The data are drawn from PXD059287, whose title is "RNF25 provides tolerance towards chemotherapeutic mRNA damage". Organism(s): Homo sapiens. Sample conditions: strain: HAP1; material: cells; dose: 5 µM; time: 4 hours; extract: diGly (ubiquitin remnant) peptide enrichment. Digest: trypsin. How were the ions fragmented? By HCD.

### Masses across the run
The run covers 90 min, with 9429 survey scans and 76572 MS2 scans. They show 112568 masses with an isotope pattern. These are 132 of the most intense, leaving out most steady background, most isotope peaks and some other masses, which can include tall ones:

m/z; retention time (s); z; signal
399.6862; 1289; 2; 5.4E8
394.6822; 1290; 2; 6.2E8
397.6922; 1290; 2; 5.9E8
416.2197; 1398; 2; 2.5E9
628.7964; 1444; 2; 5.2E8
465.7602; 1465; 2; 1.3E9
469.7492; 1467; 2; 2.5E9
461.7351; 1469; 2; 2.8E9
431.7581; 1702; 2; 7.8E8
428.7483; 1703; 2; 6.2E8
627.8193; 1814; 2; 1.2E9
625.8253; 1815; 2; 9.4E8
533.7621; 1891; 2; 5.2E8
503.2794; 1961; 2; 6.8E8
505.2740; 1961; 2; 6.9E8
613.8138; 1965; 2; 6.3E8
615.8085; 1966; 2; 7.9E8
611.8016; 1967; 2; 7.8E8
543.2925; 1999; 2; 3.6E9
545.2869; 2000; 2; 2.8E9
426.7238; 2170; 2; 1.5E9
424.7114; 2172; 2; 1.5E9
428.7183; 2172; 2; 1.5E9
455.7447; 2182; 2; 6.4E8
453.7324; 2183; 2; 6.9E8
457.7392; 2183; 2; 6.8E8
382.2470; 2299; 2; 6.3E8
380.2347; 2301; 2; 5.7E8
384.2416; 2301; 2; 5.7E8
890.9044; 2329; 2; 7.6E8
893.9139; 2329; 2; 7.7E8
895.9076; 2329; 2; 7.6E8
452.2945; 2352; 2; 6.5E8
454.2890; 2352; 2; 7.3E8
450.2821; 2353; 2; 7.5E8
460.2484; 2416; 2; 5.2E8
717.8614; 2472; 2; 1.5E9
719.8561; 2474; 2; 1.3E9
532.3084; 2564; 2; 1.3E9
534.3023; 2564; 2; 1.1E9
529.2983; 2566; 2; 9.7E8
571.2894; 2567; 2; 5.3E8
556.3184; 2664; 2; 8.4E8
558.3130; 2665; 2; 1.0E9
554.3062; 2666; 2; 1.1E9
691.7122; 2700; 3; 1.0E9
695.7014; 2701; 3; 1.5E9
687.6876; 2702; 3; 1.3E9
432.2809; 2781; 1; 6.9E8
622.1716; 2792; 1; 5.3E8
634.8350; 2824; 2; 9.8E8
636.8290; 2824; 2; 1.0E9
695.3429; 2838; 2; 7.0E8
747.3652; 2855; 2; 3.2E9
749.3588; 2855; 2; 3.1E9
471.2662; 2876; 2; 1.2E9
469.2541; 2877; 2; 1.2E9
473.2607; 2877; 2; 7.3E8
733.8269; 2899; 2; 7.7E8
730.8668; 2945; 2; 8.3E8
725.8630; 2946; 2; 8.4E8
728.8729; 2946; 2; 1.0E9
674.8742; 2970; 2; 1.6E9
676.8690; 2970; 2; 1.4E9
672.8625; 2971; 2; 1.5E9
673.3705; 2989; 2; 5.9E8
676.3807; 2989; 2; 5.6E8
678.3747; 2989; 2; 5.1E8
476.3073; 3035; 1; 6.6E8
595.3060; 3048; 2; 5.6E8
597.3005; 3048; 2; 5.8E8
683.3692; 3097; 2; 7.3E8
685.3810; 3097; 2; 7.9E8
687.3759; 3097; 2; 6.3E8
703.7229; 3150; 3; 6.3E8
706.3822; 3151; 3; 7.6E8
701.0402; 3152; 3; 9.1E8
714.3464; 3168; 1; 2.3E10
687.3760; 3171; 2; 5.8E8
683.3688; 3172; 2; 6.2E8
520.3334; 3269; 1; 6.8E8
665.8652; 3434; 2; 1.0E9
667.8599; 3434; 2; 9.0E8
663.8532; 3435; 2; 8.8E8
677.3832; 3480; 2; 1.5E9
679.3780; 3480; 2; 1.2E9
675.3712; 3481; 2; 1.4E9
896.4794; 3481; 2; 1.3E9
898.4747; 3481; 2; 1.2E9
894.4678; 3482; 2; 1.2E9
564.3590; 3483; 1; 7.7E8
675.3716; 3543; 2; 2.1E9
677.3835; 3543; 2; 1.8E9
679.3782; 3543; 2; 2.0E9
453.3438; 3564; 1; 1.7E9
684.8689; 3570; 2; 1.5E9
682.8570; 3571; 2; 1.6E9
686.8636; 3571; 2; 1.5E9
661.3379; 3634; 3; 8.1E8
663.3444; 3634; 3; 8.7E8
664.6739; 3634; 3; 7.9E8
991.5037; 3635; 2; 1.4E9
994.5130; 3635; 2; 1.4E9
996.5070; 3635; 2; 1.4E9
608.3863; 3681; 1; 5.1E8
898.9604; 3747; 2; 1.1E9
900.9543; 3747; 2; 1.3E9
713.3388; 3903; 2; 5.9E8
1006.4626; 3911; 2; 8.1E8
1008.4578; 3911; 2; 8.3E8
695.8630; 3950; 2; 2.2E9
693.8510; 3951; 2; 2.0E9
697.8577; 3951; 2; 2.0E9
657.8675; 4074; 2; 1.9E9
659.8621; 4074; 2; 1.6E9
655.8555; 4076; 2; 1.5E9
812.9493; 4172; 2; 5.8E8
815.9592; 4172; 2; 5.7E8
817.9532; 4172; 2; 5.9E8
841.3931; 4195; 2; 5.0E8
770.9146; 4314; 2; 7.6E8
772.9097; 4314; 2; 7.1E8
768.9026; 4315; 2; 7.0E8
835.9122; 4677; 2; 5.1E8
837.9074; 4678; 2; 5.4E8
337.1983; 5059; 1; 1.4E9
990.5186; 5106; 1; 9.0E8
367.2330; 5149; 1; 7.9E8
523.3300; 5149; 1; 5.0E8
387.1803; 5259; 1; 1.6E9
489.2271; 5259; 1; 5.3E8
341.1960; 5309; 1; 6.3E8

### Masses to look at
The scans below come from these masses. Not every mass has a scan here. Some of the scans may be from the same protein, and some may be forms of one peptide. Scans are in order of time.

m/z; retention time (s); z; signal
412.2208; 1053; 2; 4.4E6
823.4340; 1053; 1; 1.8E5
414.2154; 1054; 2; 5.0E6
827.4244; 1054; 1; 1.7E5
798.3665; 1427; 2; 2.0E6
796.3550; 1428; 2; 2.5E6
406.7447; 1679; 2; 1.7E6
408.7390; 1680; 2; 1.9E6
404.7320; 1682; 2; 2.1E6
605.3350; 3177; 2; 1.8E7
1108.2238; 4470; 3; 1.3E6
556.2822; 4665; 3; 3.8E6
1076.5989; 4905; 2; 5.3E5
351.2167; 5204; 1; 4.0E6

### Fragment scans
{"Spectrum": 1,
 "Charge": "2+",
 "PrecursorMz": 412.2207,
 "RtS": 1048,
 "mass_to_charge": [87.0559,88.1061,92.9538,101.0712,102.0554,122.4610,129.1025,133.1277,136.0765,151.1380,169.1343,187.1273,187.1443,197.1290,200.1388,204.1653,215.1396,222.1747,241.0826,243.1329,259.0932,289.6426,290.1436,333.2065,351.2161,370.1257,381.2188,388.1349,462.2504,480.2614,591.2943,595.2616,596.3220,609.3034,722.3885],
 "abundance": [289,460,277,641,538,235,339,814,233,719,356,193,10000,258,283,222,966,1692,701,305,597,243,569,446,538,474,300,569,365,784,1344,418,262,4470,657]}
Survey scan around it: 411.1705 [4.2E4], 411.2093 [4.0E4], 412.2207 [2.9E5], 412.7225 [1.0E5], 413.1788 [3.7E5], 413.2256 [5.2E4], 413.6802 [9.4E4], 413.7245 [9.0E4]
Ranking:
1) TLEEEAK(+4), very strong
Source protein: Myosin-9 (MYH9, P35579)
Matched peaks:
- a2, 187.1443
- y5, 609.3034
- y2, 222.1747
- y5-H2O, 591.2943
- b2, 215.1396
- y1-H2O, 133.1277
- y4, 480.2614
- y1, 151.1380
- EE-H2O internal, 241.0826
- y6, 722.3885
- EE internal, 259.0932
- EEE internal, 388.1349
- immonium E, 102.0554
- y3, 351.2161
- EEE-H2O internal, 370.1257
- y3-H2O, 333.2065
- y4-H2O, 462.2504
- LE internal, 243.1329
- b2-H2O, 197.1290
- y2-H2O, 204.1653

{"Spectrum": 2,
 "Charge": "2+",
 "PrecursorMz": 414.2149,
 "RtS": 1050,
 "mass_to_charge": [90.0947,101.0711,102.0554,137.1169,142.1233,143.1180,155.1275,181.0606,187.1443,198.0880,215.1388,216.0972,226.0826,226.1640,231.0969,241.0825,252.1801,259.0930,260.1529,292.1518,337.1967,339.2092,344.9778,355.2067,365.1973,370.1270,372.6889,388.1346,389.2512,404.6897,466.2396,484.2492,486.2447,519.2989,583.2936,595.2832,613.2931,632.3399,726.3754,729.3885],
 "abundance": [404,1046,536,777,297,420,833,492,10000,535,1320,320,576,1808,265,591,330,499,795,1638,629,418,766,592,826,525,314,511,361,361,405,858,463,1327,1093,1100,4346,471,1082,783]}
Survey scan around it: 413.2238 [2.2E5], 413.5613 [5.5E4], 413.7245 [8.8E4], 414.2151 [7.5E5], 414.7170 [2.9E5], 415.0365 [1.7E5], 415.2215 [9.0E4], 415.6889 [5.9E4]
Relative to scan 1, the neutral mass is about 3.99 Da heavier. Shared peaks include scan 1's b2. Moved by the same mass: that scan's y1 to 155.1275, y2 to 226.1640, y3 to 355.2067, y4 to 484.2492, y5 to 613.2931.
Ranking:
1) TLEEEAK(+8), very strong
Source protein: Myosin-9 (MYH9, P35579)
Matched peaks:
- a2, 187.1443
- y5, 613.2931
- y2, 226.1640
- b2, 215.1388
- y5-H2O, 595.2832
- y6, 726.3754
- y4, 484.2492
- y1, 155.1275
- y1-H2O, 137.1169
- y3-H2O, 337.1967
- y3, 355.2067
- EE-H2O internal, 241.0825
- immonium E, 102.0554
- EEE-H2O internal, 370.1270
- EEE internal, 388.1346
- EE internal, 259.0930
- y4-H2O, 466.2396
- EE-CO internal, 231.0969

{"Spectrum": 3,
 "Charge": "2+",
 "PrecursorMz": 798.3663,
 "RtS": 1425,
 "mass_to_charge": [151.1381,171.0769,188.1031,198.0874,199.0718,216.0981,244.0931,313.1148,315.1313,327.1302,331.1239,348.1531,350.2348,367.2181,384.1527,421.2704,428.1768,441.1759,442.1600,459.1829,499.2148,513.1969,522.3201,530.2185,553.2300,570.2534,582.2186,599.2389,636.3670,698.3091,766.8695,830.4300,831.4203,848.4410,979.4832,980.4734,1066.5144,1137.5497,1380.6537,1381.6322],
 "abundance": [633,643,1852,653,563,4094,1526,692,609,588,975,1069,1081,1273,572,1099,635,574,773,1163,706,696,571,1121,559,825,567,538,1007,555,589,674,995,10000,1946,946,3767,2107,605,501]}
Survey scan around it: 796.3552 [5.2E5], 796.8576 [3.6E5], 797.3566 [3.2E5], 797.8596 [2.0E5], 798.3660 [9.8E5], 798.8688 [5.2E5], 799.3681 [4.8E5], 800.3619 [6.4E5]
Ranking:
1) NTDQASMPDNTAAQK(+4), very strong
Source protein: Myosin-9 (MYH9, P35579) (or a close relative)
Matched peaks:
- y8, 848.4410
- b2, 216.0981
- y10, 1066.5144
- y11, 1137.5497
- y9, 979.4832
- a2, 188.1031
- DQ internal, 244.0931
- b4, 459.1829
- b5, 530.2185
- y4, 421.2704
- y3, 350.2348
- y6, 636.3670
- y8-NH3, 831.4203
- b3, 331.1239
- PDNTAA internal, 570.2534
- b4-NH3, 442.1600
- PDNTA internal, 499.2148
- b5-NH3, 513.1969
- b3-H2O, 313.1148
- y8-H2O, 830.4300
- b2-H2O, 198.0874
- PDNT internal, 428.1768
- y1, 151.1381
- DQA internal, 315.1313
- y13, 1380.6537
- PDN internal, 327.1302
- b4-H2O, 441.1759
- y5, 522.3201
- b2-NH3, 199.0718
- b6-H2O, 599.2389

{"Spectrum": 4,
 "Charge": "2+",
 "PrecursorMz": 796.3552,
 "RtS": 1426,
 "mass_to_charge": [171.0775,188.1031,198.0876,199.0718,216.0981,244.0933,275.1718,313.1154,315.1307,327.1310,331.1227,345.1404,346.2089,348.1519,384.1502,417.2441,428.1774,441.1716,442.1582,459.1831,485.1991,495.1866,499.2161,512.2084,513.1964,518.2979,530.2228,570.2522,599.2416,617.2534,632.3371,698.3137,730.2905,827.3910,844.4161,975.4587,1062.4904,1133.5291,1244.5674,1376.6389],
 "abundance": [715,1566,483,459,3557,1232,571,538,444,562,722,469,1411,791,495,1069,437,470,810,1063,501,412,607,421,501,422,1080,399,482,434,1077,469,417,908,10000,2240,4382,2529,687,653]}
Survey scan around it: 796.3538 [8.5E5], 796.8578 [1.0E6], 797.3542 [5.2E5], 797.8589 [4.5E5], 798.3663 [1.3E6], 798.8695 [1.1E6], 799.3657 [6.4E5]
Relative to scan 3, this peptide measures about 4.02 Da lighter. Shared peaks include that scan's b2, b3, b4 and b5. Moved by the same mass: that scan's y3 to 346.2089, y4 to 417.2441, y5 to 518.2979, y6 to 632.3371, y8 to 844.4161.
Ranking:
1) NTDQASMPDNTAAQK, very strong
Source protein: Myosin-9 (MYH9, P35579) (or a close relative)
Matched peaks:
- y8, 844.4161
- y10, 1062.4904
- b2, 216.0981
- y11, 1133.5291
- y9, 975.4587
- a2, 188.1031
- y3, 346.2089
- DQ internal, 244.0933
- b5, 530.2228
- y6, 632.3371
- y4, 417.2441
- b4, 459.1831
- y8-NH3, 827.3910
- b4-NH3, 442.1582
- b3, 331.1227
- y12-NH3, 1244.5674
- PDNTA internal, 499.2161
- y2, 275.1718
- PDN internal, 327.1310
- b3-H2O, 313.1154
- b5-NH3, 513.1964
- b2-H2O, 198.0876
- b6-H2O, 599.2416
- b4-H2O, 441.1716
- TDQ internal, 345.1404
- b2-NH3, 199.0718
- DQA internal, 315.1307
- PDNT internal, 428.1774
- b6, 617.2534
- y5, 518.2979
- b5-H2O, 512.2084
- b7-H2O, 730.2905
- PDNTAA internal, 570.2522

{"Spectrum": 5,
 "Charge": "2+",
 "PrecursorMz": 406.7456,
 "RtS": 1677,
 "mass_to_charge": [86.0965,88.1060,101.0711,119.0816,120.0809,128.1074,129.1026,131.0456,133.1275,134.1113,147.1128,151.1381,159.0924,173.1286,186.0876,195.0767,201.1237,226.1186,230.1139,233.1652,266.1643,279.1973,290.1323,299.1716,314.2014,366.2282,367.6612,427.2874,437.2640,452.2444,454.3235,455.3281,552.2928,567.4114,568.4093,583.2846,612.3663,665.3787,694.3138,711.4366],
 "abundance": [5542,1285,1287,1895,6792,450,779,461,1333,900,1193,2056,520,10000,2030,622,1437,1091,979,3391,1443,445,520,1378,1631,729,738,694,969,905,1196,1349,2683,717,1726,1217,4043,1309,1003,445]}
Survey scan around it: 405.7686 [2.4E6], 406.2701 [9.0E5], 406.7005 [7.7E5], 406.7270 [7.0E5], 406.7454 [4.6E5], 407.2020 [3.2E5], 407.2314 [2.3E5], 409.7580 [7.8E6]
Ranking:
1) TVGQLYK(+4), very strong
Source protein: Myosin-9 (MYH9, P35579) (or a close relative)
Matched peaks:
- a2, 173.1286
- immonium L/I, 86.0965
- y5, 612.3663
- y1, 151.1381
- y2, 314.2014
- b2, 201.1237
- GQL internal, 299.1716
- y1-H2O, 133.1275
- immonium Q, 101.0711
- y1-NH3, 134.1113
- y3, 427.2874
- y6, 711.4366

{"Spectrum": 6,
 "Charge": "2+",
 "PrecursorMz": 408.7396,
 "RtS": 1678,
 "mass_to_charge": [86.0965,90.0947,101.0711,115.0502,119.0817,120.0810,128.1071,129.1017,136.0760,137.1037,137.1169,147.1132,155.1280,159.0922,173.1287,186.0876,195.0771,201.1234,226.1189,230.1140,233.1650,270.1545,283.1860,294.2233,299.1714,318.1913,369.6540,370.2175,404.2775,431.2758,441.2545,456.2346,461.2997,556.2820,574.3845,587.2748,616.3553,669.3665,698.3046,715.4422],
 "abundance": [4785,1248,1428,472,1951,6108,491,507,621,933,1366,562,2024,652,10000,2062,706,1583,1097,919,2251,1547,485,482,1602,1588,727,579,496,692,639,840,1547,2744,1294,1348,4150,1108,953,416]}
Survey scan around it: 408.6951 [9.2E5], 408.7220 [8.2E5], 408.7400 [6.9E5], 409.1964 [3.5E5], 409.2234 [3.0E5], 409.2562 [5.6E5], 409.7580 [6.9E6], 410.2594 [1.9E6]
Compared with scan 5, this peptide measures about 3.99 Da heavier. Shared peaks include that scan's b2. Moved by the same mass: scan 5's y1 to 155.1280, y2 to 318.1913, y3 to 431.2758, y5 to 616.3553.
Ranking:
1) TVGQLYK(+8), strong
Source protein: Myosin-9 (MYH9, P35579) (or a close relative)
Matched peaks:
- a2, 173.1287
- immonium L/I, 86.0965
- y5, 616.3553
- y1, 155.1280
- GQL internal, 299.1714
- y2, 318.1913
- b2, 201.1234
- immonium Q, 101.0711
- y1-H2O, 137.1169
- y3, 431.2758
- immonium Y, 136.0760

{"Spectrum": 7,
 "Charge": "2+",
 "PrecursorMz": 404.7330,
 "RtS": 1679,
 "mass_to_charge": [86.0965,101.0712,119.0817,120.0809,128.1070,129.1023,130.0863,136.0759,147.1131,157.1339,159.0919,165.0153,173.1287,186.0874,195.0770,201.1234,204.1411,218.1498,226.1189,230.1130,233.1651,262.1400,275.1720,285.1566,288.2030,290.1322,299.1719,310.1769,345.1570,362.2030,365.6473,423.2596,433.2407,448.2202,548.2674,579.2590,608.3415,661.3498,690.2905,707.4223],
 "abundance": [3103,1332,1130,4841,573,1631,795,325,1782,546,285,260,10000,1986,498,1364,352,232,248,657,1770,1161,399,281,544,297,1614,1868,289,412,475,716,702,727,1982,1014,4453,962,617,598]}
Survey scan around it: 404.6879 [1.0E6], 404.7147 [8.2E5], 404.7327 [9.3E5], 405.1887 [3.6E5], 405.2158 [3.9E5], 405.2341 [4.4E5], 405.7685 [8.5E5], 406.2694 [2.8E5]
Relative to scan 5, this peptide measures about 4.03 Da lighter. Shared peaks include that scan's b2. Shifted by that mass: that scan's y1 to 147.1131, y2 to 310.1769, y3 to 423.2596, y5 to 608.3415.
Ranking:
1) TVGQLYK, very strong
Source protein: Myosin-9 (MYH9, P35579) (or a close relative)
Matched peaks:
- a2, 173.1287
- y5, 608.3415
- immonium L/I, 86.0965
- GQ internal, 186.0874
- y2, 310.1769
- y1, 147.1131
- y1-H2O, 129.1023
- GQL internal, 299.1719
- b2, 201.1234
- immonium Q, 101.0712
- y1-NH3, 130.0863
- y3, 423.2596
- immonium Y, 136.0759
- VGQ internal, 285.1566

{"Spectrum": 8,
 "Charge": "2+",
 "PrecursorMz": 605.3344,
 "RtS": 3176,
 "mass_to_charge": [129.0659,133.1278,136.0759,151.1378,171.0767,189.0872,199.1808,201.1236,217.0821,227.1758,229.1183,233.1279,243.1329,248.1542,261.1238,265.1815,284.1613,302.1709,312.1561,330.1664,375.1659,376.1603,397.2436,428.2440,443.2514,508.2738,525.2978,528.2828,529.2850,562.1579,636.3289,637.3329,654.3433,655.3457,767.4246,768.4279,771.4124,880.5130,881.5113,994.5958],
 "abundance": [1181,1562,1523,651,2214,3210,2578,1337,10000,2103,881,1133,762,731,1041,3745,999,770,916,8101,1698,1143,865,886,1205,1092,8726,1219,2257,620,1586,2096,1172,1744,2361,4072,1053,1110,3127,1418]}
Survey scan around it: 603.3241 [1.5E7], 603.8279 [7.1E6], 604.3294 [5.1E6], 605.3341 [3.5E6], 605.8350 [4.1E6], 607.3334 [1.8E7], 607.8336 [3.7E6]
Ranking:
1) TDLLLEPYNK(+4), very strong
Source protein: Myosin-9 (MYH9, P35579)
Matched peaks:
- b2, 217.0821
- y4, 525.2978
- b3, 330.1664
- y2, 265.1815
- a2, 189.0872
- LL-CO internal, 199.1808
- y6, 767.4246
- LL internal, 227.1758
- PYN internal, 375.1659
- y5-H2O, 636.3289
- y1-H2O, 133.1278
- immonium Y, 136.0759
- DL-CO internal, 201.1236
- b4, 443.2514
- y5, 654.3433
- PY-CO internal, 233.1279
- y7, 880.5130
- y4-NH3, 508.2738
- PY internal, 261.1238
- b3-H2O, 312.1561
- y3, 428.2440
- DL internal, 229.1183
- a3, 302.1709
- LE internal, 243.1329
- y2-NH3, 248.1542
- y1, 151.1378

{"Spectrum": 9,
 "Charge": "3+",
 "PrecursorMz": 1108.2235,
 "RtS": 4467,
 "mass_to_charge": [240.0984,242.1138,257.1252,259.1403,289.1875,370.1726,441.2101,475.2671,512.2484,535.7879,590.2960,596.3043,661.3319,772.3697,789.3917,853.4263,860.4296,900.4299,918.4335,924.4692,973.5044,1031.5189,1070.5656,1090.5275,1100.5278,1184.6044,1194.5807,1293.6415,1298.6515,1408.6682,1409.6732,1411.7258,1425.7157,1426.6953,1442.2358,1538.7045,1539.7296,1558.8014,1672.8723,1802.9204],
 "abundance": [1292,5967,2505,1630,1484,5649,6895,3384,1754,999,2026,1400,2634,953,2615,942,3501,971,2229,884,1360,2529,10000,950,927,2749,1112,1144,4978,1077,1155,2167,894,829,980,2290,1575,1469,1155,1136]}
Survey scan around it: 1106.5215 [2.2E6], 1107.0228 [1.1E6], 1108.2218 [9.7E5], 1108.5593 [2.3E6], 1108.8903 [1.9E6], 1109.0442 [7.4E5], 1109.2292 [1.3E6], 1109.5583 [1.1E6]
Ranking:
1) (ac)-AQQAADKYLYVDK(gg)NFINNPLAQADWAAK, very strong
Source protein: Myosin-9 (MYH9, P35579)
Matched peaks:
- y10, 1070.5656
- b4, 441.2101
- b2, 242.1138
- b3, 370.1726
- y12, 1298.6515
- y8, 860.4296
- y4, 475.2671
- y11, 1184.6044
- y6, 661.3319
- y7, 789.3917
- b9, 1031.5189
- QQ internal, 257.1252
- b8, 918.4335
- y13, 1411.7258
- y5, 590.2960
- b5, 512.2484
- y3, 289.1875
- y14, 1558.8014
- PLAQAD internal, 596.3043
- y9, 973.5044
- b12 13C, 1409.6732
- b11, 1293.6415
- b10, 1194.5807
- b12, 1408.6682
- y10(2+), 535.7879
- b8-H2O, 900.4299
- y7-NH3, 772.3697

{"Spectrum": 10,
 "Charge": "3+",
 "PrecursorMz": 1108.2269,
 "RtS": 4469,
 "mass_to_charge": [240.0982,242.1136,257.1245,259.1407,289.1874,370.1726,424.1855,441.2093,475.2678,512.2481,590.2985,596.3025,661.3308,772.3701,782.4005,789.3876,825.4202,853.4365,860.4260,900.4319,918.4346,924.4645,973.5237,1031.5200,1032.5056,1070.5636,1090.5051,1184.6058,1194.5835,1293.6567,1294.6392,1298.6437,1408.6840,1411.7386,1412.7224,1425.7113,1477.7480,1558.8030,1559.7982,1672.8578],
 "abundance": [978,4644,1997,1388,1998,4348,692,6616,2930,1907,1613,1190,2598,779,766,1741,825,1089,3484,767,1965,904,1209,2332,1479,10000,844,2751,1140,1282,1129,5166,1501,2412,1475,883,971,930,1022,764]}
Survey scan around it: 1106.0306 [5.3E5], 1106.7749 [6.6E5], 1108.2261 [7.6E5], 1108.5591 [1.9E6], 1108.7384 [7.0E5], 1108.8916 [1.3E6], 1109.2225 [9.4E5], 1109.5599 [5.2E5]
Same precursor as scan 9 and at about the same time. Shared peaks include that scan's y7, y8, y9, y10, y11, y12, y13 and y14.
Ranking:
1) (ac)-AQQAADKYLYVDK(gg)NFINNPLAQADWAAK, very strong
Source protein: Myosin-9 (MYH9, P35579)
Matched peaks:
- y10, 1070.5636
- b4, 441.2093
- y12, 1298.6437
- b2, 242.1136
- b3, 370.1726
- y8, 860.4260
- y4, 475.2678
- y11, 1184.6058
- y6, 661.3308
- y13, 1411.7386
- b9, 1031.5200
- y3, 289.1874
- QQ internal, 257.1245
- b8, 918.4346
- b5, 512.2481
- y7, 789.3876
- y5, 590.2985
- b12, 1408.6840
- b11, 1293.6567
- y9, 973.5237
- PLAQAD internal, 596.3025
- b10, 1194.5835
- y14 13C, 1559.7982
- y14, 1558.8030
- y7-NH3, 772.3701
- b8-H2O, 900.4319
- y15, 1672.8578
- b4-NH3, 424.1855

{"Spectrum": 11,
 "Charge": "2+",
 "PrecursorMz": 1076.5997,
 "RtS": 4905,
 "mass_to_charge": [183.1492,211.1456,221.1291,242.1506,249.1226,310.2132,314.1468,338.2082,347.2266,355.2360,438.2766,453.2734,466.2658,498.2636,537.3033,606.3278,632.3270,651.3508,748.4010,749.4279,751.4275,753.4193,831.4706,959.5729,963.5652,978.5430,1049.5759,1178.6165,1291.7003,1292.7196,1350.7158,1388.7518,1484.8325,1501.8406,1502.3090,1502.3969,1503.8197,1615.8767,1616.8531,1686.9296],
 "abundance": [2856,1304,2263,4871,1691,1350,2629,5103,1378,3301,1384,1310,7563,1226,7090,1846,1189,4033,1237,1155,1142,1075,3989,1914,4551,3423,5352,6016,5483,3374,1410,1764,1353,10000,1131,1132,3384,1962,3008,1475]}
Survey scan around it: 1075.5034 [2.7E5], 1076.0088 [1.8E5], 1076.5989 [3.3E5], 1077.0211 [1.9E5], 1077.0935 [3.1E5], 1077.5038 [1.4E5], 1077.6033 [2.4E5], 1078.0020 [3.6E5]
Ranking:
1) (pyro)-QLLQANPILEAFGNAK(gg)TVK, very strong
Source protein: Myosin-9 (MYH9, P35579) (or a close relative)
Matched peaks:
- y13, 1501.8406
- b4, 466.2658
- b5, 537.3033
- y10, 1178.6165
- y11, 1291.7003
- y9, 1049.5759
- b3, 338.2082
- LQ internal, 242.1506
- b6, 651.3508
- y7, 831.4706
- y8, 978.5430
- LLQ internal, 355.2360
- PI-CO internal, 183.1492
- QAN internal, 314.1468
- y14, 1615.8767
- y15, 1686.9296
- y3, 347.2266
- y13-NH3, 1484.8325
- a3, 310.2132
- PILE internal, 453.2734
- PI internal, 211.1456
- b7, 748.4010
- y13(2+), 751.4275

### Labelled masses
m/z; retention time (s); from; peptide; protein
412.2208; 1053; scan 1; TLEEEAK(+4); MYH9
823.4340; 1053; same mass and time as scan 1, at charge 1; TLEEEAK(+4); MYH9
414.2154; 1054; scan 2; TLEEEAK(+8); MYH9
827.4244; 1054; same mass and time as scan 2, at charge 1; TLEEEAK(+8); MYH9
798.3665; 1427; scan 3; NTDQASMPDNTAAQK(+4); MYH9 (or a close relative)
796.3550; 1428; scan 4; NTDQASMPDNTAAQK; MYH9 (or a close relative)
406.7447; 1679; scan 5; TVGQLYK(+4); MYH9 (or a close relative)
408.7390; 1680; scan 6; TVGQLYK(+8); MYH9 (or a close relative)
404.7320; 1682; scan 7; TVGQLYK; MYH9 (or a close relative)
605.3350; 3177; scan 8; TDLLLEPYNK(+4); MYH9
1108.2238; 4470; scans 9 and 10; (ac)-AQQAADKYLYVDK(gg)NFINNPLAQADWAAK; MYH9
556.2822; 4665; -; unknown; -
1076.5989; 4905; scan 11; (pyro)-QLLQANPILEAFGNAK(gg)TVK; MYH9 (or a close relative)
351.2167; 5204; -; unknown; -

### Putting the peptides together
- Scans 1, 2, 3, 4, 5, 6, 7, 8, 9, 10 and 11: 6 peptides of Myosin-9 (MYH9, P35579). These scans cover residues 2-29, 210-228, 290-299, 359-373, 645-651 and 1175-1181 of its 1960 residues. 3 of the peptides could also come from a close relative.